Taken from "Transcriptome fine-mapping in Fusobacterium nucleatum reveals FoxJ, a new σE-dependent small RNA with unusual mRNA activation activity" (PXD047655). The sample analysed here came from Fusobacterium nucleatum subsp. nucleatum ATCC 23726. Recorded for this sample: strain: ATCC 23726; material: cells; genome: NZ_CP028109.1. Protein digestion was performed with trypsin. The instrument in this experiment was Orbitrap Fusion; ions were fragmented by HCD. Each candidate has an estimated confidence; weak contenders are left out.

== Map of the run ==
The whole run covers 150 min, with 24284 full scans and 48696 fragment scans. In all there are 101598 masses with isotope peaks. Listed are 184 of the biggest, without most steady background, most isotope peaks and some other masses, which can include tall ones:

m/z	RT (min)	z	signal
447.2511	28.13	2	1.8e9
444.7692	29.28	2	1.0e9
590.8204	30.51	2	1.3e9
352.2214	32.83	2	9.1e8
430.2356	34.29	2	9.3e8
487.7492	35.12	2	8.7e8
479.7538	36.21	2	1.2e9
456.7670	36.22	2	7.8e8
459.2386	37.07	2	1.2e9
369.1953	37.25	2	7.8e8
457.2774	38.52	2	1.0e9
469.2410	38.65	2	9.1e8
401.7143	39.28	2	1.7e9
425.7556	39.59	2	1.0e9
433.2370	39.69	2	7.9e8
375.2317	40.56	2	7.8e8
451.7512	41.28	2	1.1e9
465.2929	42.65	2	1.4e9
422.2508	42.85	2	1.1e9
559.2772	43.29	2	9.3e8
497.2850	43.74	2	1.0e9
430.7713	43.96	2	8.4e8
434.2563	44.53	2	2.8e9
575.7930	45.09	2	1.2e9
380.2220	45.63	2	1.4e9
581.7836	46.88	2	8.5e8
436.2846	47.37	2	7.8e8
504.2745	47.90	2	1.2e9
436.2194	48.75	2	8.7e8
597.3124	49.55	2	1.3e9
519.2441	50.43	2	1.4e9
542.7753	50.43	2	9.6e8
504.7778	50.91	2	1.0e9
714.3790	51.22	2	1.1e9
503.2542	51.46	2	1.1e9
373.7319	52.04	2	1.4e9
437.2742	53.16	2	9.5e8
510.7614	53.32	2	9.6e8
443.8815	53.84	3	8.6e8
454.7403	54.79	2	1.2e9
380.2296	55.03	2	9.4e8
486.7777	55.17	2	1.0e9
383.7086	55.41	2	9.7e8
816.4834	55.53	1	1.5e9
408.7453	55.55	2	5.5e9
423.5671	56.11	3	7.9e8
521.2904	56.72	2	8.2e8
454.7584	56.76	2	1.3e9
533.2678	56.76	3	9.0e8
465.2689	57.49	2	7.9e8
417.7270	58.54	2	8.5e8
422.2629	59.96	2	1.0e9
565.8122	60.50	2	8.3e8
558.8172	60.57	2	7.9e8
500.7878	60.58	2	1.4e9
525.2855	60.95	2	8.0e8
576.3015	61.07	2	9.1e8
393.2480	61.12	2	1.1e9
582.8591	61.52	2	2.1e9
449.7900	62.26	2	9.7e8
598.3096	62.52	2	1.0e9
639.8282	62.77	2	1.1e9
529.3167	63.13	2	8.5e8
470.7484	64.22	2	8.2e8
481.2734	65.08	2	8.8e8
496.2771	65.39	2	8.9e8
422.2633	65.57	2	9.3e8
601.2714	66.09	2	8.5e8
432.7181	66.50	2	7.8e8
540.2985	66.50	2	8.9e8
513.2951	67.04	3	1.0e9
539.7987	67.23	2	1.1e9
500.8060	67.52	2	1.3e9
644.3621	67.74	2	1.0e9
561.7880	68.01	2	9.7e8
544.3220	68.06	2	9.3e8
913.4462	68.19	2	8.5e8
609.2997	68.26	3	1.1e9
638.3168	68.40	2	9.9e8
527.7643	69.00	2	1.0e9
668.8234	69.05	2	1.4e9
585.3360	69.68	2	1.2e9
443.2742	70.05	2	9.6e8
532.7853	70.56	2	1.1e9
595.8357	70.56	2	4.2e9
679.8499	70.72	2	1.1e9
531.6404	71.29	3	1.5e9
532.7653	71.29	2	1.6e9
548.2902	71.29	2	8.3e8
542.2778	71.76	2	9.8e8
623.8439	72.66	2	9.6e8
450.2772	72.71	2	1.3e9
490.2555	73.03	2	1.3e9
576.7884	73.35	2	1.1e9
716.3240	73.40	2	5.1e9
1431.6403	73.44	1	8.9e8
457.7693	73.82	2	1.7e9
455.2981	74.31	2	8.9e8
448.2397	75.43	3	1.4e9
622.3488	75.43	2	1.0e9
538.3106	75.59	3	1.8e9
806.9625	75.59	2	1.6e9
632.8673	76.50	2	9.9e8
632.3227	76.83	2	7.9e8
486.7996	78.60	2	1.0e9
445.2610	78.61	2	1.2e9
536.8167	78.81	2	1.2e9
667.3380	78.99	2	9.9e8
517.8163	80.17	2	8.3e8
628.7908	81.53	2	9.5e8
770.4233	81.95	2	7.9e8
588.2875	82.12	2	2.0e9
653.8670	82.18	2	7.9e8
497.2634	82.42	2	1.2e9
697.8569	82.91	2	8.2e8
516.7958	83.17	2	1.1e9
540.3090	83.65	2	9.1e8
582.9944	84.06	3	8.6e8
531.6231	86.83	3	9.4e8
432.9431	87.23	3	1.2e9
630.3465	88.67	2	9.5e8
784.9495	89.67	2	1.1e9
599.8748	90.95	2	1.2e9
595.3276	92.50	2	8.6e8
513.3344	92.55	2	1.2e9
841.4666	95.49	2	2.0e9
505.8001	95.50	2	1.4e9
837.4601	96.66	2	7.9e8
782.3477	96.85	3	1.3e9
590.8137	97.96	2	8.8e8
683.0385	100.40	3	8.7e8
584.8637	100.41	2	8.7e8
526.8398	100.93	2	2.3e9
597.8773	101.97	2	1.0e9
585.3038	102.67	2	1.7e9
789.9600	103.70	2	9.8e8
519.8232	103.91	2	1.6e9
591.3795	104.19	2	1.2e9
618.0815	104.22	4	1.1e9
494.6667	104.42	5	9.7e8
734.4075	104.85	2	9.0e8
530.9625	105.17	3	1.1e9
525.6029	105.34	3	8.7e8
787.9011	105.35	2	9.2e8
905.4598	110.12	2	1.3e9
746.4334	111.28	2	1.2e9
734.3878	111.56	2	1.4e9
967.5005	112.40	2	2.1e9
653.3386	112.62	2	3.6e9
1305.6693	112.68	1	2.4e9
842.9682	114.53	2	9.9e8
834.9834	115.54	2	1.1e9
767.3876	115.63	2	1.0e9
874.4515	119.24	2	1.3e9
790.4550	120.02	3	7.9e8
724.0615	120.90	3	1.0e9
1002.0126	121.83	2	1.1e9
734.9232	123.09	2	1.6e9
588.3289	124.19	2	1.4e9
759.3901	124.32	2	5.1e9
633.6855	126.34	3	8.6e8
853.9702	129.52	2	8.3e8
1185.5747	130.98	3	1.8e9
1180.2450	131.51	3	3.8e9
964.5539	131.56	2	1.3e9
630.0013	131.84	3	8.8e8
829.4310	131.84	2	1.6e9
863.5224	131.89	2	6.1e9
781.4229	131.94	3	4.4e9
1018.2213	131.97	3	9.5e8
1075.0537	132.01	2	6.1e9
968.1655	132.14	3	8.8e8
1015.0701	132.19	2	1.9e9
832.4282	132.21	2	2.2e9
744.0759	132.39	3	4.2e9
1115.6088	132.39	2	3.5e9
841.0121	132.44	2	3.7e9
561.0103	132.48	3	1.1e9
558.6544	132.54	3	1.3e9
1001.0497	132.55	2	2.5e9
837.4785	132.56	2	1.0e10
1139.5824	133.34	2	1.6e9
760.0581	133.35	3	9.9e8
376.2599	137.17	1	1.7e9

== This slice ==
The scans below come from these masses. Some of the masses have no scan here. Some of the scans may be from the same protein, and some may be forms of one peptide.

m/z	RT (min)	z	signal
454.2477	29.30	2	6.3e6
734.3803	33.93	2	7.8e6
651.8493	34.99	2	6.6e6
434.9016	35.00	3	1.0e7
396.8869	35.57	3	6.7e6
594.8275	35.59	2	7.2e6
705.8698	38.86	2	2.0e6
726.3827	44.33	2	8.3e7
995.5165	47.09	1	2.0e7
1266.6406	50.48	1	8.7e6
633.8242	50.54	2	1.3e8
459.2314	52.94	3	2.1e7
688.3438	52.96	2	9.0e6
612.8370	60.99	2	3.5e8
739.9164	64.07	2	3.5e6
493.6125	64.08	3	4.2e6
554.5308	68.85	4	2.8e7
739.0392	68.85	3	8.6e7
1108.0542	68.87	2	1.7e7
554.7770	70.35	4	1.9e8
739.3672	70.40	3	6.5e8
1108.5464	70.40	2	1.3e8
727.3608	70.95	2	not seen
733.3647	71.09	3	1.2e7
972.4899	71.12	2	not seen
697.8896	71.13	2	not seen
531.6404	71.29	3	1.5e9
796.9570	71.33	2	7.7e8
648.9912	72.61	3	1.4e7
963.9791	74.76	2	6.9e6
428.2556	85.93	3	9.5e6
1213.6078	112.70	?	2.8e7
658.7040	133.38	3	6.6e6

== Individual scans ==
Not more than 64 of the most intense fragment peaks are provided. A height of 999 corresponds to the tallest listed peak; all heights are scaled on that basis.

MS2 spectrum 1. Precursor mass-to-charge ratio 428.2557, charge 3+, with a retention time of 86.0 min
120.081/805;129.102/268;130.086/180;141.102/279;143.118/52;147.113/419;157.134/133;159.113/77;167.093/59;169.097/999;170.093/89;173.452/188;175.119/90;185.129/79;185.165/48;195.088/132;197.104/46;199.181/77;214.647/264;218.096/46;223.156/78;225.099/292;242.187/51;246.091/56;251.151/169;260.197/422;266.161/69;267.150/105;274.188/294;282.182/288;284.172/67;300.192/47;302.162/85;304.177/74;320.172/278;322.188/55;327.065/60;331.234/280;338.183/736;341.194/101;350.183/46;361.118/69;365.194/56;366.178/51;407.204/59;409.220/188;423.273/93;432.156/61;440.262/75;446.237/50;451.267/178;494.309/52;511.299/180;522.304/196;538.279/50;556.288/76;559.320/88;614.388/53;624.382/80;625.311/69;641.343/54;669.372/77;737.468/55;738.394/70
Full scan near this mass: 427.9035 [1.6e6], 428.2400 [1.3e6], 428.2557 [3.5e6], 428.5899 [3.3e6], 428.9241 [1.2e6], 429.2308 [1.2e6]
Interpreted peaks: y1+ +K (147.11); y2+ +I (260.20); y3+ +A (331.23); y4++ +P (214.65); y6+ +SV (614.39); b3+ +ISH (338.18); b4+ +L (451.27); b5+ +A (522.30); b6+ +F (669.37); y1-H2O+ (129.10); y1-NH3+ (130.09); y2-H2O+ (242.19); b3-H2O+ (320.17); b7-H2O+ (738.39); a4+ (423.27); a5+ (494.31); int. PAI (282.18); int. HLA (322.19); int. SHLA (409.22); imm. F (120.08)
Top candidate: ISHLAFSVPAIK
Chance of being right: 0.99
Further peaks fit a co-eluting peptide: NMDAIIIAVGHK, 3+, precursor 427.90. Ions: b2+ (246.09); y2+ (284.17); y3+ (341.19); b3+ (361.12); b4+ (432.16); y4+ (440.26); y5+ (511.30); y6+ (624.38); y7+ (737.47)

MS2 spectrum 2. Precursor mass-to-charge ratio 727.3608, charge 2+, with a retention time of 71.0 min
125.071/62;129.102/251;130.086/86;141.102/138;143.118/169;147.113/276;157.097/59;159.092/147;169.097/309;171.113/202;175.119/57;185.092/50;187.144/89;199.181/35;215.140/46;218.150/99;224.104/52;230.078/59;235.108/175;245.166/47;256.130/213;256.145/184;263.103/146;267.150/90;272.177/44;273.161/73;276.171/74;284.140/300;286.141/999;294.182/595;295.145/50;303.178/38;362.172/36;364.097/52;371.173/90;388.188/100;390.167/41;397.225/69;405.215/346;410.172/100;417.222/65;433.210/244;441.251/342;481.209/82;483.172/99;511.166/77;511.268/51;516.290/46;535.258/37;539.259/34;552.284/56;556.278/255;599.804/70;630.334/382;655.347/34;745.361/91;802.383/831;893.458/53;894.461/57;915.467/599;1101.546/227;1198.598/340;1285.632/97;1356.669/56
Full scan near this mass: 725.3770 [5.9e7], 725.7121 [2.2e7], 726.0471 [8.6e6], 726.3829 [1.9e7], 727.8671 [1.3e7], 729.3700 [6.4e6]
Interpreted peaks: y1+ +R (175.12); y3+ +AG (303.18); y4+ +N (417.22); y5+ +V (516.29); y6+ +N (630.33); y7+ +D (745.36); y8+ +G (802.38); y9+ +L (915.47); y10+ +W (1101.55); y11+ +P (1198.60); y11++ (599.80); y12+ +S (1285.63); y13+ +A (1356.67); b2+ +PA (169.10); b3+ +S (256.13); b5+ +PW (539.26); a2+ (141.10); a5+ (511.27); int. LGD (286.14); int. SPW (371.17); int. PWL (397.23); imm. W (159.09)
Top candidate: PASPWLGDNVNAGR
Chance of being right: 0.99

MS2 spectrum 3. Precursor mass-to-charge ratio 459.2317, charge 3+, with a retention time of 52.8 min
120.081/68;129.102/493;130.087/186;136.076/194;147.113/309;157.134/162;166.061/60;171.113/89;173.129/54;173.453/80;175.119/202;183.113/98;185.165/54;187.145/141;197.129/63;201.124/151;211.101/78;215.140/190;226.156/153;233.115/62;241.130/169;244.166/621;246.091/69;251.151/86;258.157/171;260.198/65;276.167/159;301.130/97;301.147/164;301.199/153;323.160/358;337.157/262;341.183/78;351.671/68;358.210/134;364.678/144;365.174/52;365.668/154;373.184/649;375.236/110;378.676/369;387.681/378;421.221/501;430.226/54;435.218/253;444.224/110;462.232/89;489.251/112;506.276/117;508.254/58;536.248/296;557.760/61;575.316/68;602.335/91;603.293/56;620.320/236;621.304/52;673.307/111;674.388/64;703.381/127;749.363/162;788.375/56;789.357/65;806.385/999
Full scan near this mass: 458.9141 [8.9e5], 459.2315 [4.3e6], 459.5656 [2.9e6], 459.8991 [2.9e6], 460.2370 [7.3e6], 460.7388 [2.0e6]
Interpreted peaks: y1+ +K (147.11); y2+ +P (244.17); y3+ +N (358.21); y4+ +M (489.25); y5+ +L (602.34); y6+ +T (703.38); b2+ +TR (258.16); b3+ +N(+0.98) (373.18); b4+ +Y (536.25); b5+ +H (673.31); b5++ (337.16); b6++ +T (387.68); b7++ +L (444.22); y1-H2O+ (129.10); y1-NH3+ (130.09); y2-H2O+ (226.16); y3-NH3+ (341.18); b2-NH3+ (241.13); b6-H2O++ (378.68); b7-H2O++ (435.22); b9-H2O++ (557.76); a4+ (508.25); int. TL-CO (187.15); int. TL-H2O (197.13); int. TL (215.14); int. MN (246.09); int. YH (301.13); imm. Y (136.08)
Top candidate: TRN(+0.98)YHTLMNPK
Chance of being right: 0.99

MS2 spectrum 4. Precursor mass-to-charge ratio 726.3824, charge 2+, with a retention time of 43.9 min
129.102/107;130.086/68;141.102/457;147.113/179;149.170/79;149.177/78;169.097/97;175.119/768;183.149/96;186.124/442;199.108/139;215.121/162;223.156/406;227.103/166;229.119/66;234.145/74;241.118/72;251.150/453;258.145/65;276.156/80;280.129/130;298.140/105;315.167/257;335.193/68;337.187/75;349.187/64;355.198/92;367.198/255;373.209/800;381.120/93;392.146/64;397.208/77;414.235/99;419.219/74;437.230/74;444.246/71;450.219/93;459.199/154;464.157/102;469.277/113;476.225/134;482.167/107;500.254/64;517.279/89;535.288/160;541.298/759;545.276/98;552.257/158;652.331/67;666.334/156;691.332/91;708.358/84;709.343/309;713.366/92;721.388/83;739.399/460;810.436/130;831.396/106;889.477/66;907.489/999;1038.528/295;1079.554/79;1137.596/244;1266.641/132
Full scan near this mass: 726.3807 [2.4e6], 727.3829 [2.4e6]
Interpreted peaks: y1+ +K (147.11); y2+ +E (276.16); y3+ +P (373.21); y4+ +A (444.25); y5+ +P (541.30); y7+ +PT (739.40); y8+ +A (810.44); y9+ +P (907.49); y10+ +M (1038.53); y11+ +V (1137.60); y12+ +E (1266.64); b1+ +(+57.02)-K (186.12); b2+ +E (315.17); b3+ +V (414.24); b4+ +M (545.28); b6+ +PA (713.37); b10+ (1079.55); y1-H2O+ (129.10); y1-NH3+ (130.09); y2-H2O+ (258.15); y3-H2O+ (355.20); y7-H2O+ (721.39); y9-H2O+ (889.48); b2-NH3+ (298.14); b3-NH3+ (397.21); a4+ (517.28); int. PA-CO (141.10); int. PA (169.10); int. PT (199.11); int. PE (227.10); int. EV (229.12); int. PAPT (367.20); int. PAPTPA (535.29)
Top candidate: (+57.02)-KEVMPAPTPAPEK
Chance of being right: 0.70
Also possible: K(+57.02)EVMPAPTPAPEK (0.20)
The site of the modification is ambiguous.

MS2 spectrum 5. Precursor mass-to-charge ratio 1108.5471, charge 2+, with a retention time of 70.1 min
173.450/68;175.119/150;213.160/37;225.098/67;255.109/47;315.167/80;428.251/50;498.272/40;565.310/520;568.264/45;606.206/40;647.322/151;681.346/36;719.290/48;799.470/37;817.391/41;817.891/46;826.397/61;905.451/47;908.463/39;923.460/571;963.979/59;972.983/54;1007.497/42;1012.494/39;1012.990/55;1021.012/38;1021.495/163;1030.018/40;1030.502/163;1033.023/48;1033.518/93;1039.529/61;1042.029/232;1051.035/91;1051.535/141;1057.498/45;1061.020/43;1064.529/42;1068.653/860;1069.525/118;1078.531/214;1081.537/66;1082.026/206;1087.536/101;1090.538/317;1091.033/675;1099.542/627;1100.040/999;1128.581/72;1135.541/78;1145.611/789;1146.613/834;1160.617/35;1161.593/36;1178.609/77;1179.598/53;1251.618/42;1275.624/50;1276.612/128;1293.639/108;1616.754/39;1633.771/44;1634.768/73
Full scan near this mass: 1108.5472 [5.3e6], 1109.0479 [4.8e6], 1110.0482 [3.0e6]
Interpreted peaks: y1+ +R (175.12); y4+ +VQY (565.31); y8+ (923.46); y10+ +PN(+0.98) (1135.54); y16++ (908.46); y17++ +E (972.98); y18++ +R (1051.04); b10+ (1178.61); b11+ +N(+0.98) (1293.64); b11++ (647.32); b15++ (826.40); b18++ +VQY (1021.50); y8-H2O+ (905.45); y17-H2O++ (963.98); y18-H2O++ (1042.03); b2-NH3+ (255.11); b9-NH3+ (1064.53); b10-NH3+ (1161.59); b11-H2O+ (1275.62); b11-NH3+ (1276.61); b15-H2O+ (1633.77); b15-NH3+ (1634.77); b15-H2O++ (817.39); b15-NH3++ (817.89); b18-H2O++ (1012.49); precursor-H2O++ (1099.54); precursor-NH3++ (1100.04); b18-H2O++ 13C (1012.99); y18++ 13C (1051.54)
Top candidate: DREVAPAWRPN(+0.98)GSVDVQYR
Chance of being right: 0.90

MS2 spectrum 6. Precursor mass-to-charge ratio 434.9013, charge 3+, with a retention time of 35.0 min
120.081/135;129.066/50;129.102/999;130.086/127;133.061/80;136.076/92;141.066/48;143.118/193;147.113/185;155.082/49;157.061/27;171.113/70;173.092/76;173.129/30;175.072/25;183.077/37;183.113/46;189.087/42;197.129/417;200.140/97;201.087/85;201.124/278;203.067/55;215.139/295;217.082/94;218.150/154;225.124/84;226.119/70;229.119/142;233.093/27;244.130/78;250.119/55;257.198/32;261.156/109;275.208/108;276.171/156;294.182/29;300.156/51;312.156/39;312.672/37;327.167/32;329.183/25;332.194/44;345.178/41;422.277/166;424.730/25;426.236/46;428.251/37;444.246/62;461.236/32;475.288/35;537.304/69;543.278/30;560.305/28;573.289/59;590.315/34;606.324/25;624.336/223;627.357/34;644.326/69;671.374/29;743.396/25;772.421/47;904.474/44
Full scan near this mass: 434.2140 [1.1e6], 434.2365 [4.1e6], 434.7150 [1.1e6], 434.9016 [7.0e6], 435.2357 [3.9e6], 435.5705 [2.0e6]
Interpreted peaks: y1+ +N (133.06); y2+ +K (261.16); y3+ +A (332.19); y4+ +E (461.24); y5+ +V (560.31); y8+ +TDK (904.47); b2+ +VE (229.12); b3+ +A (300.16); b7+ (743.40); y2-NH3+ (244.13); y5-NH3+ (543.28); y6-NH3+ (671.37); a2+ (201.12)
Top candidate: VEAVTDKVEAKN
Chance of being right: 0.99

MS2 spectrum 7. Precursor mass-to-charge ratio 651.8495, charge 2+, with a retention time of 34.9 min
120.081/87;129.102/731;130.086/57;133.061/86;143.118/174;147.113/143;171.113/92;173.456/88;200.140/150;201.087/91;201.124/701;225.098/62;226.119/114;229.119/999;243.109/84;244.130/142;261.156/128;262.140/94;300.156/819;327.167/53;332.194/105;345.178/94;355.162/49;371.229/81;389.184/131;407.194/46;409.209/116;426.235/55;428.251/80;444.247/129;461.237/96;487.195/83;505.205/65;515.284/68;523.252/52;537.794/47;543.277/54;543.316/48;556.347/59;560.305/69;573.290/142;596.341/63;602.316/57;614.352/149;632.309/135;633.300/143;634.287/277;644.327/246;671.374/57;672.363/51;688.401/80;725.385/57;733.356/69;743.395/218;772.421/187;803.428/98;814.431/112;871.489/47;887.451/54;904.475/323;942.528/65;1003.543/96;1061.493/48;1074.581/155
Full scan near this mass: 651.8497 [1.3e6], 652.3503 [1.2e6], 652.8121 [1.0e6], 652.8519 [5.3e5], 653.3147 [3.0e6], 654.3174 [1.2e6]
The same neutral mass as scan 6, in a different charge state and at about the same time. The peaks in common include scan 6's b3+, b7+, y1+, y2+, y3+, y4+, y5+ and y8+.
Interpreted peaks: y1+ +N (133.06); y2+ +K (261.16); y3+ +A (332.19); y4+ +E (461.24); y5+ +V (560.31); y6+ +K (688.40); y7+ +D (803.43); y8+ +T (904.48); y9+ +V (1003.54); y10+ +A (1074.58); y10++ (537.79); y11++ +E (602.32); b2+ +VE (229.12); b3+ +A (300.16); b7+ (743.40); y2-NH3+ (244.13); y5-NH3+ (543.28); y6-NH3+ (671.37); y8-NH3+ (887.45); b7-H2O+ (725.39); a2+ (201.12); int. AV-CO (143.12); int. AV (171.11); int. AK (200.14); int. EA (201.09); int. TDK-H2O (327.17); int. TDK (345.18); int. KVEA (428.25); int. VTDK (444.25)
Top candidate: VEAVTDKVEAKN
Chance of being right: 0.99

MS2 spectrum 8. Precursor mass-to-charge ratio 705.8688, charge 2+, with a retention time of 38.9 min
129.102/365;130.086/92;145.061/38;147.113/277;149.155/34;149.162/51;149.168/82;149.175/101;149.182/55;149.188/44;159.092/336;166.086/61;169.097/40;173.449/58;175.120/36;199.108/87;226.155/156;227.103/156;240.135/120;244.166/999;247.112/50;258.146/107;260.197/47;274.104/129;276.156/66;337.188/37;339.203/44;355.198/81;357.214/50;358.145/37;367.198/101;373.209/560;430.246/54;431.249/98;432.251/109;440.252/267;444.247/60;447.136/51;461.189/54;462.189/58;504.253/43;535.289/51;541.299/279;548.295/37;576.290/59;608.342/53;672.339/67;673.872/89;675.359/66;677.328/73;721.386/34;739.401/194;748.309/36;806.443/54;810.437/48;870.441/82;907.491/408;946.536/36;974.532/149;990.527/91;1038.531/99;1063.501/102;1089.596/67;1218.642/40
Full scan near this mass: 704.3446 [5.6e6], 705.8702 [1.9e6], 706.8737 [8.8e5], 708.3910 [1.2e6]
Interpreted peaks: y1+ +K (147.11); y2+ +E (276.16); y3+ +P (373.21); y4+ +A (444.25); y5+ +P (541.30); y7+ +PT (739.40); y8+ +A (810.44); y9+ +P (907.49); b2+ +KE (258.15); b3+ +V (357.21); b4+ +M(+15.99) (504.25); b6+ +PA (672.34); b8+ +PT (870.44); b10+ +PA (1038.53); y1-H2O+ (129.10); y1-NH3+ (130.09); y3-H2O+ (355.20); y7-H2O+ (721.39); y10-CH4SO+ (990.53); y11-CH4SO+ (1089.60); y12-CH4SO+ (1218.64); b2-H2O+ (240.14); b3-H2O+ (339.20); b4-CH4SO+ (440.25); b6-CH4SO+ (608.34); b8-CH4SO+ (806.44); b10-CH4SO+ (974.53); precursor-CH4SO++ (673.87); int. PAPT (367.20); int. PAPTPA (535.29)
Top candidate: KEVM(+15.99)PAPTPAPEK
Chance of being right: 0.99

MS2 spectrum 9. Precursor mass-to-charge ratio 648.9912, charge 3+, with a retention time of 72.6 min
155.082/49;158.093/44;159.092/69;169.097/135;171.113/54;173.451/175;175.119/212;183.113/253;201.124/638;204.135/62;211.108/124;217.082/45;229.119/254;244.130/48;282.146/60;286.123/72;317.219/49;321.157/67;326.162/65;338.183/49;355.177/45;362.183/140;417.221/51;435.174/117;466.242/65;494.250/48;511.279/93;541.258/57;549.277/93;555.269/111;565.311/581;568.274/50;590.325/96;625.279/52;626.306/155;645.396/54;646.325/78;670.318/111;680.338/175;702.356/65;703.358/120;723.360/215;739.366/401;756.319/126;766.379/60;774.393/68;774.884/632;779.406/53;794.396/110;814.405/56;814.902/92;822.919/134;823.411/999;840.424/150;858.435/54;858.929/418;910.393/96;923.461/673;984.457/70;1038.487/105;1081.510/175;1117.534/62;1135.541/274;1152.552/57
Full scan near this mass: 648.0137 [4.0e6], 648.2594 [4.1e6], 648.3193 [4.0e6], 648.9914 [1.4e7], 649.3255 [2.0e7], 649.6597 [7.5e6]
Relative to scan 5, this peptide measures about 271.13 Da lighter. Shared peaks include that scan's y1+, y4+, y8+ and y10+.
Interpreted peaks: y1+ +R (175.12); y2+ +Y (338.18); y3+ +Q (466.24); y4+ +V (565.31); y5+ +D (680.34); y6+ +V (779.41); y8+ +GS (923.46); y9+ +N(+0.98) (1038.49); y10+ +P (1135.54); y10++ (568.27); y11++ +R (646.33); y12++ +W (739.37); y13++ +A (774.88); y14++ +P (823.41); y14+++ (549.28); y15++ +A (858.93); b2+ +EV (229.12); y1-NH3+ (158.09); y2-NH3+ (321.16); y10-H2O+ (1117.53); y14-H2O++ (814.41); y14-NH3++ (814.90); b2-H2O+ (211.11); b3-H2O+ (282.15); a2+ (201.12); int. AP (169.10); int. VA (171.11); int. GSV (244.13); int. PAW (355.18); int. PAWR (511.28); int. WRPN(+0.98) (555.27); int. PAWRPN(+0.98) (723.36); imm. W (159.09)
Top candidate: EVAPAWRPN(+0.98)GSVDVQYR
Chance of being right: 0.99

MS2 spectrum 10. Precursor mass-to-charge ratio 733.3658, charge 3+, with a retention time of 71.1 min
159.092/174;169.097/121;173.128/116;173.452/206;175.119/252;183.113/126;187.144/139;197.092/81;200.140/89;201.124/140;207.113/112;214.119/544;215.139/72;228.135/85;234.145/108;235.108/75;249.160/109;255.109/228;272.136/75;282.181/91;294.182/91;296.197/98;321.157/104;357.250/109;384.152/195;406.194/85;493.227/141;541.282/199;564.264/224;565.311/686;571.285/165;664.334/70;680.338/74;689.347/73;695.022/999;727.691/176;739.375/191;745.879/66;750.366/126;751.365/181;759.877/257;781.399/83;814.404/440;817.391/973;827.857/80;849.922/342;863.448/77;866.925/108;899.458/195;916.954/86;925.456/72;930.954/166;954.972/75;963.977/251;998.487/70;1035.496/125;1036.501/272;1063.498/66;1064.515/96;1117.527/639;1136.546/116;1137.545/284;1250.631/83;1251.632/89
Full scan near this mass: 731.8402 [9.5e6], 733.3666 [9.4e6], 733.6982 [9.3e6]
Against scan 5, this peptide measures about 18.00 Da lighter. The peaks in common include that scan's y1+ and y4+. Moved by the same mass, divided by the ion's charge: that scan's b15++ to 817.39, y10+ to 1117.53, y16++ to 899.46, y17++ to 963.98.
Interpreted peaks: y1+ +R (175.12); y4+ +VQY (565.31); y5+ +D (680.34); y10+ (1117.53); y14++ (814.40); y15++ +A (849.92); y16++ +V (899.46); y17++ +E (963.98); y18+++ +R (695.02); b2+ +DR (272.14); b5+ +EVA (571.29); b7+ +PA (739.38); b8+ +W (925.46); b9++ +R (541.28); b14++ (759.88); b15++ +D (817.39); b16++ +V (866.93); b17++ +Q (930.95); y2-NH3+ (321.16); y17-H2O++ (954.97); b2-NH3+ (255.11); b3-NH3+ (384.15); b14-NH3++ (751.37); precursor-NH3+++ (727.69); int. AP (169.10); int. VQ-CO (200.14); int. VQ (228.14); imm. W (159.09)
Top candidate: DREVAPAWRPN(-17.03)GSVDVQYR
Chance of being right: 0.70
Also possible: something unlisted (0.30)

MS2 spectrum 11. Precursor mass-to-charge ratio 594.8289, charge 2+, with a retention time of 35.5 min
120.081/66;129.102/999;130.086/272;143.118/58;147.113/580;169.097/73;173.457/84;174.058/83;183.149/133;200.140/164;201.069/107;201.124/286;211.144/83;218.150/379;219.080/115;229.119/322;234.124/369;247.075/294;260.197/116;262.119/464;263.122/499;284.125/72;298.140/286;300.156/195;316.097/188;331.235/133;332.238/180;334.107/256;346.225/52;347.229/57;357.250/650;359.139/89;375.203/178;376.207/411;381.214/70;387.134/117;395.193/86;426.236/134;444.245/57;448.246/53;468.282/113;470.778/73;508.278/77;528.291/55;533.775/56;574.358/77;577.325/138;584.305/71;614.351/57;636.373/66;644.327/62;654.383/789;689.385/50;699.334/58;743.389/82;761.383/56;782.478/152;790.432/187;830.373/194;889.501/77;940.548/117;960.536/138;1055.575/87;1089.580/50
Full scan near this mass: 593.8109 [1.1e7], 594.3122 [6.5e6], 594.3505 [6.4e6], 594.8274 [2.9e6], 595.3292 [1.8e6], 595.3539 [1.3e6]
Against scan 6, the neutral mass is about 114.04 Da lighter. Shared peaks include that scan's b2+, b3+ and b7+. Shifted by that mass: that scan's y2+ to 147.11 (y1+ here), y3+ to 218.15 (y2+ here), y8+ to 790.43 (y7+ here).
Interpreted peaks: y1+ +K (147.11); y2+ +A (218.15); y5+ +KVE (574.36); y6+ +D (689.39); y7+ +T (790.43); y8+ +V (889.50); y9+ +A (960.54); y10+ +E (1089.58); b2+ +VE (229.12); b3+ +A (300.16); b7+ (743.39); y1-H2O+ (129.10); y1-NH3+ (130.09); y2-H2O+ (200.14); b4-H2O+ (381.21); a2+ (201.12); int. VTDK (444.25)
Top candidate: VEAVTDKVEAK
Chance of being right: 0.99
Further peaks fit a co-eluting peptide: MDSAKPAEPLK, 2+, precursor 593.81. Ions: b2+ (247.08); y2+ (260.20); b3+ (334.11); y3+ (357.25); y6+ (654.38); y7+ (782.48); b8+ (830.37); y9+ (940.55); y10+ (1055.58)

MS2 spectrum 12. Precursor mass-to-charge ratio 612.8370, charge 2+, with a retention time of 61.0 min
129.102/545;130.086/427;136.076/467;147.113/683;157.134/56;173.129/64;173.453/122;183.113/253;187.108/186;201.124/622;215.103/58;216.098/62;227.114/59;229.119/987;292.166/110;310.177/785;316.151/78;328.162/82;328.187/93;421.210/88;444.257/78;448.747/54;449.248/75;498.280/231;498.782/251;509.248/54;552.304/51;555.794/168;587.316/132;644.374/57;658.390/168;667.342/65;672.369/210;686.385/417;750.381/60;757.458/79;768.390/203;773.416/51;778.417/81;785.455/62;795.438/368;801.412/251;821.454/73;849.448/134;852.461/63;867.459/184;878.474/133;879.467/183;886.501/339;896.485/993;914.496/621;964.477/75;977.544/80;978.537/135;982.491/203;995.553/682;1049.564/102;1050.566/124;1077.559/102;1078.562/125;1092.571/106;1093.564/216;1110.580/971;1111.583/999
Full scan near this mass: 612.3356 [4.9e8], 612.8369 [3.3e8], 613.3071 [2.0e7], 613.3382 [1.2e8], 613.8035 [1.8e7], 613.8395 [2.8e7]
Interpreted peaks: y1+ +K (147.11); y2+ +Y (310.18); y4+ +LE (552.30); y6+ +SR (795.44); y7+ +T (896.49); y7++ (448.75); y8+ +V (995.55); y8++ (498.28); y9+ +D (1110.58); y9++ (555.79); b2+ +ID (229.12); b3+ +V (328.19); b6+ +TSR (672.37); b7+ +L (785.46); b8+ +E (914.50); b9+ +Y (1077.56); y1-H2O+ (129.10); y1-NH3+ (130.09); y2-H2O+ (292.17); y3-H2O+ (421.21); y6-NH3+ (778.42); y7-H2O+ (878.47); y8-H2O+ (977.54); y9-H2O+ (1092.57); y9-NH3+ (1093.56); a2+ (201.12); a6+ (644.37); a7+ (757.46); a8+ (886.50); a9+ (1049.56); int. DV-CO (187.11); int. DV (215.10); int. DVT (316.15); int. VTSR (444.26); imm. Y (136.08); y7++ 13C (449.25); y8++ 13C (498.78); a9+ 13C (1050.57); b9+ 13C (1078.56); y9+ 13C (1111.58)
Top candidate: IDVTSRLEYK with an M+1 precursor
Chance of being right: 0.90

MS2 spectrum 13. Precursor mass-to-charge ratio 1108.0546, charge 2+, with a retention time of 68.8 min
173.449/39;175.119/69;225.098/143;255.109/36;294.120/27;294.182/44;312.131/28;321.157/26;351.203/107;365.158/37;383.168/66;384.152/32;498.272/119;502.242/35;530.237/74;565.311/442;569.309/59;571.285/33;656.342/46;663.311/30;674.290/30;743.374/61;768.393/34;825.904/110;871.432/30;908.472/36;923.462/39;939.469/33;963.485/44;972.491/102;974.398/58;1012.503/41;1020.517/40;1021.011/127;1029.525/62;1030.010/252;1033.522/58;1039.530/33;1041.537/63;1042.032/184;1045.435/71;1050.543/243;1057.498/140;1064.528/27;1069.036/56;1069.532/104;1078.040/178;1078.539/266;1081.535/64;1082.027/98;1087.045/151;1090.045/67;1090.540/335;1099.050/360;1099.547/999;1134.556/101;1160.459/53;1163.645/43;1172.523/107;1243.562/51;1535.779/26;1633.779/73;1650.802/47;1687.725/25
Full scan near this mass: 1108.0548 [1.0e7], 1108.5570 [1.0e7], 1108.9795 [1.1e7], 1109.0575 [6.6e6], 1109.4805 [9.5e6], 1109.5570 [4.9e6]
Relative to scan 5, this peptide measures about 0.99 Da lighter. Shared peaks include that scan's y1+, y4+ and y8+. Shifted by that mass, divided by the ion's charge: that scan's b15++ to 825.90, y10+ to 1134.56, y17++ to 972.49, y18++ to 1050.54.
Interpreted peaks: y1+ +R (175.12); y4+ +VQY (565.31); y8+ (923.46); y10+ +PN (1134.56); y17++ (972.49); y18++ +R (1050.54); b5+ (571.29); b14+ (1535.78); b14++ (768.39); b15+ +D (1650.80); b15++ (825.90); b17++ +VQ (939.47); y2-NH3+ (321.16); y5-NH3+ (663.31); y17-H2O++ (963.49); y18-H2O++ (1041.54); y18-NH3++ (1042.03); b2-NH3+ (255.11); b3-H2O+ (383.17); b3-NH3+ (384.15); b9-NH3+ (1064.53); b15-NH3+ (1633.78); precursor-H2O++ (1099.05); precursor-NH3++ (1099.55)
Top candidate: DREVAPAWRPNGSVDVQYR
Chance of being right: 0.99

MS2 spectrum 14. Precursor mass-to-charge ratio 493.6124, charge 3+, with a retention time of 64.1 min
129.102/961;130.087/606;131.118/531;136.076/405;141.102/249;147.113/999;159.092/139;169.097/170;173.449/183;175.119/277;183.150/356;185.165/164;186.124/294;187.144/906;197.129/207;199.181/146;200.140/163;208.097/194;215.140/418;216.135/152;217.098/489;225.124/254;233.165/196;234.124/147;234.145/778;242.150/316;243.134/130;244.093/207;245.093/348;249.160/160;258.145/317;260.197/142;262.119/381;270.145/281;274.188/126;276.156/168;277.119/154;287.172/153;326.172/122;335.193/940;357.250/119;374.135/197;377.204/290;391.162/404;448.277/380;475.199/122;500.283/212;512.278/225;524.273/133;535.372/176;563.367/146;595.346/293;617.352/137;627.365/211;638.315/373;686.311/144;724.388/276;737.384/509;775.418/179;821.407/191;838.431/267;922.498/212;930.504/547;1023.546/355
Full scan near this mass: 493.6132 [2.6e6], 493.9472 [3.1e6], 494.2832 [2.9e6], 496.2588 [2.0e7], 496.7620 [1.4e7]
Interpreted peaks: y1+ +K (147.11); y2+ +E (276.16); y3+ +T (377.20); y4+ +F (524.27); y5+ +N (638.32); y6+ +V (737.38); y7+ +K(+57.02) (922.50); y8+ +T (1023.55); y8++ (512.28); b2+ +LQ (242.15); y1-H2O+ (129.10); y1-NH3+ (130.09); y2-H2O+ (258.15); b2-NH3+ (225.12); b3-NH3+ (326.17); int. TK(+57.02)VN (500.28)
Top candidate: LQTLTK(+57.02)VNFTEK
Chance of being right: 0.90

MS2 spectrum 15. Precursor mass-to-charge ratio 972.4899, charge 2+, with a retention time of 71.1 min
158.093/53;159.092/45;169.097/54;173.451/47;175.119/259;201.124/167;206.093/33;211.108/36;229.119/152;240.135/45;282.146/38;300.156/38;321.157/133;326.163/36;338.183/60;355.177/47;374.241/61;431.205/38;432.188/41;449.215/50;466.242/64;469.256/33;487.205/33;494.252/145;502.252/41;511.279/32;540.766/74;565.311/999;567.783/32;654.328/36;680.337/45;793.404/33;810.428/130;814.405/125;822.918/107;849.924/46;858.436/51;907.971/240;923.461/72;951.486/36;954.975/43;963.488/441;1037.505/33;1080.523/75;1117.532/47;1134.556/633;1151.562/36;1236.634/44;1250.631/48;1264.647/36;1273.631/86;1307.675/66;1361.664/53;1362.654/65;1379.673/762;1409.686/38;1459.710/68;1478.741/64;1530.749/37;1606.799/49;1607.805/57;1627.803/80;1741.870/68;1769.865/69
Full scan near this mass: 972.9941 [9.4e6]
Compared with scan 9, this peptide measures about 0.99 Da lighter. Shared peaks include scan 9's b2+, y1+, y2+, y3+, y4+, y5+ and y8+. Shifted by that mass, divided by the ion's charge: scan 9's y9+ to 1037.51, y10+ to 1134.56, y10++ to 567.78, y14++ to 822.92, y15++ to 858.44.
Interpreted peaks: y1+ +R (175.12); y2+ +Y (338.18); y3+ +Q (466.24); y4+ +V (565.31); y5+ +D (680.34); y8+ +GSV (923.46); y9+ +N (1037.51); y10+ +P (1134.56); y10++ (567.78); y14++ (822.92); y15++ +A (858.44); y16++ +V (907.97); b2+ +EV (229.12); b3+ +A (300.16); b6+ +PAW (654.33); b7+ +R (810.43); b12+ (1264.65); b13+ +D (1379.67); b14+ +V (1478.74); b15+ +Q (1606.80); b16+ +Y (1769.87); y1-NH3+ (158.09); y2-NH3+ (321.16); y3-NH3+ (449.22); y10-NH3+ (1117.53); y11-NH3+ (1273.63); y12-NH3+ (1459.71); y13-NH3+ (1530.75); y14-NH3+ (1627.80); y14-NH3++ (814.41); y15-NH3++ (849.92); b2-H2O+ (211.11); b3-H2O+ (282.15); b7-NH3+ (793.40); b13-H2O+ (1361.66); b13-NH3+ (1362.65); a2+ (201.12); a16+ (1741.87); precursor-H2O++ (963.49); int. AP (169.10); int. APA (240.14); int. PAW (355.18); int. PAWR (511.28); imm. W (159.09); b15+ 13C (1607.81)
Top candidate: EVAPAWRPNGSVDVQYR
Chance of being right: 0.99

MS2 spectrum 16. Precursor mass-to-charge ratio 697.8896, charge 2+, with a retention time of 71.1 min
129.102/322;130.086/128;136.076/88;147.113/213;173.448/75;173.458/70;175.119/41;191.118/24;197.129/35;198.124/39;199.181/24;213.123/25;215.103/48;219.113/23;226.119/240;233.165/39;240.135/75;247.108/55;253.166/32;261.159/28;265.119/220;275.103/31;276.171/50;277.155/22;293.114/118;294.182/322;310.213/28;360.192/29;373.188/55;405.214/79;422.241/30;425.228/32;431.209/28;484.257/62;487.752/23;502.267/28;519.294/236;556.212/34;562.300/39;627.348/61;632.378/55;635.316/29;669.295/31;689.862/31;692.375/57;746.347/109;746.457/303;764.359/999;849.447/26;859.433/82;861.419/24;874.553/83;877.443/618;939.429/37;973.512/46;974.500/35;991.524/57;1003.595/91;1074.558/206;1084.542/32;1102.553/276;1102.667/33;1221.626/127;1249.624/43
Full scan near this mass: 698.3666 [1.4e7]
Interpreted peaks: y1+ +R (175.12); y6+ (746.46); y7+ +K (874.55); y8+ +E (1003.60); y9+ +V (1102.67); b2+ +EY (293.11); y5-NH3+ (632.38); b2-H2O+ (275.10); a2+ (265.12); imm. Y (136.08)
Top candidate: EYVEKPVIVYR
Chance of being right: 0.75
Also possible: something unlisted (0.25)

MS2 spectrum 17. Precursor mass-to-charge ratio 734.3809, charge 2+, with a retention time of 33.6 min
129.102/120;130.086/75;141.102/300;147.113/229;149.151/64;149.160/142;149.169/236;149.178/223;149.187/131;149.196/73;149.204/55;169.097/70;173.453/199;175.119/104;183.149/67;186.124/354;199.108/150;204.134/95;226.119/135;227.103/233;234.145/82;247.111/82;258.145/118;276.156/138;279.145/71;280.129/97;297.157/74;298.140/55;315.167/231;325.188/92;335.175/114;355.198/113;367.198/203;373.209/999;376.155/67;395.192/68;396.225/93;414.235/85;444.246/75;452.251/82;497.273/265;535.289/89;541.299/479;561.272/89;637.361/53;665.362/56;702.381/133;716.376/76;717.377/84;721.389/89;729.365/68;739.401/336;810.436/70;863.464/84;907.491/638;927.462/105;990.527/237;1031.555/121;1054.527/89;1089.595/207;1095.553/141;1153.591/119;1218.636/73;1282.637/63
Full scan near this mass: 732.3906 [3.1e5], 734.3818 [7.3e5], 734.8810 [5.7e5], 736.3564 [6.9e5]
Against scan 8, this peptide measures about 57.02 Da heavier. Recurring here: that scan's y1+, y2+, y3+, y4+, y5+, y7+, y8+ and y9+. Shifted by that mass: that scan's b2+ to 315.17, b3+ to 414.24, b4+ to 561.27, b6+ to 729.37, b8+ to 927.46.
Interpreted peaks: y1+ +K (147.11); y2+ +E (276.16); y3+ +P (373.21); y4+ +A (444.25); y5+ +P (541.30); y7+ +PT (739.40); y8+ +A (810.44); y9+ +P (907.49); y10+ +M(+15.99) (1054.53); y11+ +V (1153.59); y12+ +E (1282.64); b1+ +(+57.02)-K (186.12); b2+ +E (315.17); b3+ +V (414.24); b4+ +M(+15.99) (561.27); b6+ +PA (729.37); b8+ +PT (927.46); b10+ +PA (1095.55); y1-H2O+ (129.10); y1-NH3+ (130.09); y2-H2O+ (258.15); y3-H2O+ (355.20); y7-H2O+ (721.39); y10-CH4SO+ (990.53); y11-CH4SO+ (1089.60); y12-CH4SO+ (1218.64); b2-H2O+ (297.16); b2-NH3+ (298.14); b3-H2O+ (396.23); b4-CH4SO+ (497.27); b6-CH4SO+ (665.36); b8-CH4SO+ (863.46); b10-CH4SO+ (1031.56); precursor-CH4SO++ (702.38); int. PA-CO (141.10); int. PA (169.10); int. PT (199.11); int. PE (227.10); int. VM(+15.99) (247.11); int. PAPT (367.20); int. EVM(+15.99) (376.16); int. PAPE (395.19); int. PAPTPA (535.29)
Top candidate: (+57.02)-KEVM(+15.99)PAPTPAPEK
Chance of being right: 0.70
Also possible: K(+57.02)EVM(+15.99)PAPTPAPEK (0.15)
The site of the modification is ambiguous.

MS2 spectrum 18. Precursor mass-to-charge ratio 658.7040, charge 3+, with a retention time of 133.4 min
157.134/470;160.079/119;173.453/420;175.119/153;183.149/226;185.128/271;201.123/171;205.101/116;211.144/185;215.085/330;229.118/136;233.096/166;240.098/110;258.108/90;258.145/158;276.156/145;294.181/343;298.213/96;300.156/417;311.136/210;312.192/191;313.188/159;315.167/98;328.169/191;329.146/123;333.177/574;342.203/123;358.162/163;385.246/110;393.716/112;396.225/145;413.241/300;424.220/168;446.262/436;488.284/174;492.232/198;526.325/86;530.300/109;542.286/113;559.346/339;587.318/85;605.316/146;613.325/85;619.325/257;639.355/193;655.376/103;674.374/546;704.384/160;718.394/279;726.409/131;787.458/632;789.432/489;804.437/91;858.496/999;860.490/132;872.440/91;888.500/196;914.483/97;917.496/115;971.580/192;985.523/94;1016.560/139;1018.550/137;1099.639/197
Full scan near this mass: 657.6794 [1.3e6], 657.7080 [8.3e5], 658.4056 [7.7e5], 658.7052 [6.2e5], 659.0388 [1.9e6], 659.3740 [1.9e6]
Interpreted peaks: y2+ +EK (276.16); y3+ +G (333.18); y4+ +L (446.26); y5+ +I (559.35); y6+ +D (674.37); y7+ +I (787.46); y8+ +A (858.50); y9+ +I (971.58); y11+ +GA (1099.64); b2+ +MT (233.10); b7+ (804.44); y2-H2O+ (258.15); y3-H2O+ (315.17); b2-H2O+ (215.09); b3-H2O+ (328.17); b6-H2O+ (639.36); b9-H2O+ (914.48); b10-H2O+ (985.52); a2+ (205.10); int. LP-CO (183.15); int. ID-CO (201.12); int. LP (211.14); int. ID (229.12); int. TLP-H2O (294.18); int. AID (300.16); int. TLP (312.19); int. AGAI (313.19); int. IDI (342.20); int. IAID (413.24); int. PLTFA (530.30); int. PLTFAG (587.32)
Top candidate: MTLPLTFAGAIAIDILGEK
Chance of being right: 0.99
Further peaks fit a co-eluting peptide: AILEDIAILTGGVVISEEK, 3+, precursor 657.38. Ions: b2+ (185.13); b3+ (298.21); y4+ (492.23); b5+ (542.29); y5+ (605.32); y6+ (704.38); b7+ (726.41); y9+ (917.50); y10+ (1018.55)

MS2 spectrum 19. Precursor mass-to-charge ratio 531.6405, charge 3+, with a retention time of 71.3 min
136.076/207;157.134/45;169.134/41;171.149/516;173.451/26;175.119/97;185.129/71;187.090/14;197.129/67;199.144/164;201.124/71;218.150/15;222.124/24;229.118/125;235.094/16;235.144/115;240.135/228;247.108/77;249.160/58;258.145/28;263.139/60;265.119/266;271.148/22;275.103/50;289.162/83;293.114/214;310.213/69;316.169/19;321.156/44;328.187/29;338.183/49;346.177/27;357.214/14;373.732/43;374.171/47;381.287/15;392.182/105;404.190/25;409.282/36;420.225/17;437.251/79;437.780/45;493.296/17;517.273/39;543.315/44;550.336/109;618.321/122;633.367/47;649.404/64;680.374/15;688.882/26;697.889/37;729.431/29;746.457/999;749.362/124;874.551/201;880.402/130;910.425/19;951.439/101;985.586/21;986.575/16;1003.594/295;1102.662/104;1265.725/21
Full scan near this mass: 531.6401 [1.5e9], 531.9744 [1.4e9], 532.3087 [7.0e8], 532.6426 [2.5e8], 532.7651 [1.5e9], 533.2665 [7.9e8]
Interpreted peaks: y1+ +R (175.12); y2+ +Y (338.18); y3+ +V (437.25); y4+ +I (550.34); y5+ +V (649.40); y6+ +P (746.46); y6++ (373.73); y7+ +K (874.55); y7++ (437.78); y8+ +E (1003.59); y9+ +V (1102.66); y10+ +Y (1265.73); y10++ (633.37); y11++ +E (697.89); b2+ +VV (199.14); b3+ +E (328.19); y2-NH3+ (321.16); y3-NH3+ (420.23); y6-NH3+ (729.43); y8-H2O+ (985.59); y8-NH3+ (986.58); y8-H2O++ (493.30); y11-H2O++ (688.88); a2+ (171.15); int. PV-CO (169.13); int. PV (197.13); int. VE-CO (201.12); int. VE (229.12); int. YV-CO (235.14); int. EK-H2O (240.14); int. EK (258.15); int. YV (263.14); int. EY-CO (265.12); int. EY-H2O (275.10); int. EY (293.11); int. PVI (310.21); int. VEK (357.21); int. VEY-H2O (374.17); int. VEY (392.18); int. PVIV (409.28); imm. Y (136.08)
Top candidate: VVEYVEKPVIVYR
Chance of being right: 0.99

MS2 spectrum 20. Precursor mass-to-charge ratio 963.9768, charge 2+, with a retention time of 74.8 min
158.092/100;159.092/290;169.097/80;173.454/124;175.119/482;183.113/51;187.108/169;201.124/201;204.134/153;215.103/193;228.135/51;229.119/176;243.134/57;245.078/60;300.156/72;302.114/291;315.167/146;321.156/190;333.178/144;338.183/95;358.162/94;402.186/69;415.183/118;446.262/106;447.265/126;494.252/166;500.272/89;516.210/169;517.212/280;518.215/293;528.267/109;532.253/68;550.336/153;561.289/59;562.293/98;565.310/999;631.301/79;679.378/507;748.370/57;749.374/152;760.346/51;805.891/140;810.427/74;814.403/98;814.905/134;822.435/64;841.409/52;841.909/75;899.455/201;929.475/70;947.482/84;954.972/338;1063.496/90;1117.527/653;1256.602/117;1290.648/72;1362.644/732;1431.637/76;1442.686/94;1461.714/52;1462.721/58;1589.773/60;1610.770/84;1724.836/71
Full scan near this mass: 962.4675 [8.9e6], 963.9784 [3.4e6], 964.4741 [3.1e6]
Compared with scan 15, this peptide measures about 17.03 Da lighter. Shared peaks include scan 15's b2+, b3+, b7+, y1+, y2+ and y4+. Moved by the same mass, divided by the ion's charge: scan 15's b13+ to 1362.64, b14+ to 1461.71, b15+ to 1589.77, y10+ to 1117.53, y14++ to 814.40.
Interpreted peaks: y1+ +R (175.12); y2+ +Y (338.18); y4+ +VQ (565.31); y10+ (1117.53); y14++ (814.40); y16++ +VA (899.46); b2+ +EV (229.12); b3+ +A (300.16); b7+ (810.43); b13+ (1362.64); b14+ +V (1461.71); b15+ +Q (1589.77); y1-NH3+ (158.09); y2-NH3+ (321.16); y11-NH3+ (1256.60); y12-NH3+ (1442.69); y14-NH3+ (1610.77); y14-NH3++ (805.89); y15-NH3++ (841.41); a2+ (201.12); precursor-H2O++ (954.97); int. AP (169.10); int. SV (187.11); int. VD (215.10); int. VQ (228.14); imm. W (159.09); y14++ 13C (814.91); y15-NH3++ 13C (841.91); b14+ 13C (1462.72)
Top candidate: EVAPAWRPN(-17.03)GSVDVQYR
Chance of being right: 0.70
Also possible: something unlisted (0.30)

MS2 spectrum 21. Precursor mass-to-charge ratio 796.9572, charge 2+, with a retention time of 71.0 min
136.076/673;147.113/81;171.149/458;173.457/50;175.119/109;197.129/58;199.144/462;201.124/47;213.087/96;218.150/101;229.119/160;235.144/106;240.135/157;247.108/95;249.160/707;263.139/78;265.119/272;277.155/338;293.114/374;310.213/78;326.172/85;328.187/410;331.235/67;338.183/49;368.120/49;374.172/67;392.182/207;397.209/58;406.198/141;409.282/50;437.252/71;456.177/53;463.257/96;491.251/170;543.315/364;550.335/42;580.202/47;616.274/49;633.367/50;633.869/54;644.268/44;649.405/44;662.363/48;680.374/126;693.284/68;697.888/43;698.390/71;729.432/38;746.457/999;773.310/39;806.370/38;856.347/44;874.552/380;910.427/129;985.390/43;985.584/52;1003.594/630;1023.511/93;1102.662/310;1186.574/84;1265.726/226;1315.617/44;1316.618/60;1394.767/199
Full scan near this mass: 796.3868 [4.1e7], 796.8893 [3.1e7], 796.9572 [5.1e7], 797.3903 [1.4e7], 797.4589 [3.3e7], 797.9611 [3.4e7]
Same neutral mass as scan 19, in a different charge state and at about the same time. The peaks in common include that scan's y5+, y6+, y7+, y8+, y9+, y10+, y10++ and y11++.
Interpreted peaks: y1+ +R (175.12); y2+ +Y (338.18); y3+ +V (437.25); y4+ +I (550.34); y5+ +V (649.41); y6+ +P (746.46); y7+ +K (874.55); y8+ +E (1003.59); y9+ +V (1102.66); y10+ +Y (1265.73); y10++ (633.37); y11+ +E (1394.77); y11++ (697.89); b2+ +VV (199.14); b3+ +E (328.19); b4+ +Y (491.25); y6-NH3+ (729.43); y8-H2O+ (985.58); a2+ (171.15); a4+ (463.26); int. PV (197.13); int. VE-CO (201.12); int. VE (229.12); int. YV-CO (235.14); int. YV (263.14); int. EY-CO (265.12); int. EY (293.11); int. PVI (310.21); int. VEY-H2O (374.17); int. VEY (392.18); int. PVIV (409.28); imm. Y (136.08); y10++ 13C (633.87); y11++ 13C (698.39)
Top candidate: VVEYVEKPVIVYR
Chance of being right: 0.99
Further peaks fit a co-eluting peptide: LYEYLDDHPDIAK, 2+, precursor 796.39. Ions: y1+ (147.11); y2+ (218.15); b2+ (277.16); y3+ (331.24); b3+ (406.20); y5+ (543.32); y6+ (680.37); y8+ (910.43); y9+ (1023.51); y10+ (1186.57); y11+ (1315.62)

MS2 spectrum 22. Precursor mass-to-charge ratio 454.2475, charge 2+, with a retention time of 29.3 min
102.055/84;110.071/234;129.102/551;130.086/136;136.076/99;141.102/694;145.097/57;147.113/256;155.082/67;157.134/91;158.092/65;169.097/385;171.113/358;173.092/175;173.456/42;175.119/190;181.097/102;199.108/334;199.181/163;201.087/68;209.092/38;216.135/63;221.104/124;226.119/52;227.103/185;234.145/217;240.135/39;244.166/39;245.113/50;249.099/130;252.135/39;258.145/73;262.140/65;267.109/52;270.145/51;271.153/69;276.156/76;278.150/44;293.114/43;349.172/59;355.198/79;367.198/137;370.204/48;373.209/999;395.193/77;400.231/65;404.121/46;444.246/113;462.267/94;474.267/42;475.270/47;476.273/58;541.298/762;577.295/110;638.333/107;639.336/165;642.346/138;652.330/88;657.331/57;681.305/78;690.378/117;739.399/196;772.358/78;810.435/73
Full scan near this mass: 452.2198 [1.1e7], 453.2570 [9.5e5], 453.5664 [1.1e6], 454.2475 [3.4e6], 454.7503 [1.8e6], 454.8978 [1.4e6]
Compared with scan 8, the neutral mass is about 503.24 Da lighter. The peaks in common include that scan's y1+, y2+, y3+, y4+, y5+, y7+ and y8+. Shifted by that mass: that scan's b6+ to 169.10 (b2+ here), b8+ to 367.20 (b4+ here).
Interpreted peaks: y1+ +K (147.11); y2+ +E (276.16); y3+ +P (373.21); y4+ +A (444.25); y5+ +P (541.30); y5++ (271.15); y6+ +T (642.35); y7+ +P (739.40); y7++ (370.20); y8+ +A (810.44); b2+ +PA (169.10); b4+ +PT (367.20); y1-H2O+ (129.10); y1-NH3+ (130.09); y2-H2O+ (258.15); y3-H2O+ (355.20); a2+ (141.10); int. PT-CO (171.11); int. PT-H2O (181.10); int. PT (199.11); int. PE-H2O (209.09); int. PE (227.10); int. APT-H2O (252.14); int. APT (270.15); int. PAPE (395.19); imm. E (102.06)
Top candidate: PAPTPAPEK
Chance of being right: 0.99

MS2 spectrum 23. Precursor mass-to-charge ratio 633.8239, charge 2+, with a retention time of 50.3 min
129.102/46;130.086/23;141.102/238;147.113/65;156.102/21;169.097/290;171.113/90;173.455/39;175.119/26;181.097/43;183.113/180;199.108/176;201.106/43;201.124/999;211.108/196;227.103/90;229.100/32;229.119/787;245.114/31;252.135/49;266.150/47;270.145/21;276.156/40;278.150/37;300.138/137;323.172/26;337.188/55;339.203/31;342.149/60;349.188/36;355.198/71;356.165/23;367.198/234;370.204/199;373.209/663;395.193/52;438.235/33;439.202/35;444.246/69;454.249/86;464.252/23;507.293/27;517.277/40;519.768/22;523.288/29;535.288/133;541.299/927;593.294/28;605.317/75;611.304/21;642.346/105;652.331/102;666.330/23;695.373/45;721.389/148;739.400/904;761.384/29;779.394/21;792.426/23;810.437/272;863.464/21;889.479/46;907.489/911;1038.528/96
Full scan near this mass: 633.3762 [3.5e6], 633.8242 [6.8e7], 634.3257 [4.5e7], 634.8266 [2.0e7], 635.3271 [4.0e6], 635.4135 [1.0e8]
Against scan 22, this peptide measures about 359.15 Da heavier. Recurring here: that scan's y2+, y3+, y4+, y5+, y6+, y7+, y7++ and y8+.
Interpreted peaks: y1+ +K (147.11); y2+ +E (276.16); y3+ +P (373.21); y4+ +A (444.25); y5+ +P (541.30); y6+ +T (642.35); y7+ +P (739.40); y7++ (370.20); y8+ +A (810.44); y9+ +P (907.49); y9++ (454.25); y10+ +M (1038.53); y10++ (519.77); b2+ +EV (229.12); y1-H2O+ (129.10); y1-NH3+ (130.09); y3-H2O+ (355.20); y5-H2O+ (523.29); y7-H2O+ (721.39); y8-H2O+ (792.43); y9-H2O+ (889.48); b2-H2O+ (211.11); b3-H2O+ (342.15); b4-H2O+ (439.20); a2+ (201.12); int. PA-CO (141.10); int. PA (169.10); int. PT-CO (171.11); int. PT-H2O (181.10); int. PT (199.11); int. MP-CO (201.11); int. PE (227.10); int. MP (229.10); int. APT-H2O (252.14); int. PAP (266.15); int. APT (270.15); int. MPA (300.14); int. PAPT (367.20); int. PAPE (395.19); int. PAPTP (464.25); int. PAPTPA (535.29); int. PTPAPE (593.29)
Top candidate: EVMPAPTPAPEK
Chance of being right: 0.99

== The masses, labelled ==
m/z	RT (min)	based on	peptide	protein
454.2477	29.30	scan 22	PAPTPAPEK	Major outer membrane protein (D5RCR8)
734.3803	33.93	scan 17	(+57.02)-KEVM(+15.99)PAPTPAPEK (site uncertain)	Major outer membrane protein (D5RCR8)
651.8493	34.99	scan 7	VEAVTDKVEAKN	Uncharacterized protein (D5RE15)
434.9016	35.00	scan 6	VEAVTDKVEAKN	Uncharacterized protein (D5RE15)
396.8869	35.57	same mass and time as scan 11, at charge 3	VEAVTDKVEAK	Uncharacterized protein (D5RE15)
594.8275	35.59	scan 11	VEAVTDKVEAK	Uncharacterized protein (D5RE15)
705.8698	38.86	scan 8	KEVM(+15.99)PAPTPAPEK	Major outer membrane protein (D5RCR8)
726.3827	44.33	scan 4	(+57.02)-KEVMPAPTPAPEK (site uncertain)	Major outer membrane protein (D5RCR8)
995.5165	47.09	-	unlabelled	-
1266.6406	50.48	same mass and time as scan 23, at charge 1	EVMPAPTPAPEK	Major outer membrane protein (D5RCR8)
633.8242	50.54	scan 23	EVMPAPTPAPEK	Major outer membrane protein (D5RCR8)
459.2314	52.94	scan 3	TRN(+0.98)YHTLMNPK	Major outer membrane protein (D5RCR8)
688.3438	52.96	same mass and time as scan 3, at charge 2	TRN(+0.98)YHTLMNPK	Major outer membrane protein (D5RCR8)
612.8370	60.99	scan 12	IDVTSRLEYK with an M+1 precursor	Major outer membrane protein (D5RCR8)
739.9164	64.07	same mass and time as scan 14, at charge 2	LQTLTK(+57.02)VNFTEK	Major outer membrane protein (D5RCR8)
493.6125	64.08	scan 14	LQTLTK(+57.02)VNFTEK	Major outer membrane protein (D5RCR8)
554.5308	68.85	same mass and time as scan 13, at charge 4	DREVAPAWRPNGSVDVQYR	Major outer membrane protein (D5RCR8)
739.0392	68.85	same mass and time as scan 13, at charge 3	DREVAPAWRPNGSVDVQYR	Major outer membrane protein (D5RCR8)
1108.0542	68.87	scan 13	DREVAPAWRPNGSVDVQYR	Major outer membrane protein (D5RCR8)
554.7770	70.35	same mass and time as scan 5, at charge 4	DREVAPAWRPN(+0.98)GSVDVQYR	Major outer membrane protein (D5RCR8)
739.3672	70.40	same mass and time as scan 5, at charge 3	DREVAPAWRPN(+0.98)GSVDVQYR	Major outer membrane protein (D5RCR8)
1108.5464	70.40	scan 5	DREVAPAWRPN(+0.98)GSVDVQYR	Major outer membrane protein (D5RCR8)
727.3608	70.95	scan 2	PASPWLGDNVNAGR	Major outer membrane protein (D5RCR8)
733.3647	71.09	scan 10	DREVAPAWRPN(-17.03)GSVDVQYR (uncertain)	Major outer membrane protein (D5RCR8), if the peptide is right
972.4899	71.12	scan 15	EVAPAWRPNGSVDVQYR	Major outer membrane protein (D5RCR8)
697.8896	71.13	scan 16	EYVEKPVIVYR (uncertain)	Major outer membrane protein (D5RCR8), if the peptide is right
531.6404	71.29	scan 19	VVEYVEKPVIVYR	Major outer membrane protein (D5RCR8)
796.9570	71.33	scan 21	VVEYVEKPVIVYR	Major outer membrane protein (D5RCR8)
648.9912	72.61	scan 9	EVAPAWRPN(+0.98)GSVDVQYR	Major outer membrane protein (D5RCR8)
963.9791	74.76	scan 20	EVAPAWRPN(-17.03)GSVDVQYR (uncertain)	Major outer membrane protein (D5RCR8), if the peptide is right
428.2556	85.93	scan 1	ISHLAFSVPAIK	aroC
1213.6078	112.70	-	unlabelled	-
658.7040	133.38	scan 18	MTLPLTFAGAIAIDILGEK	aroC

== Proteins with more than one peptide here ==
- Scans 1 and 18: 2 peptides of Chorismate synthase (aroC, D5REH4). These scans cover residues 129-147 and 237-248 of its 357 residues.
- Scans 2, 3, 4, 5, 8, 9, 12, 13, 14, 15, 17, 19, 21, 22 and 23: 10 peptides of Major outer membrane protein (HMPREF0397_1003, D5RCR8). These scans cover residues 21-65, 80-105, 112-122 and 147-156 of its 368 residues. Scans 10, 16 and 20 may belong here too.
- Scans 6, 7 and 11: 2 peptides of Uncharacterized protein (HMPREF0397_1450, D5RE15). These scans cover residues 105-116 of its 116 residues.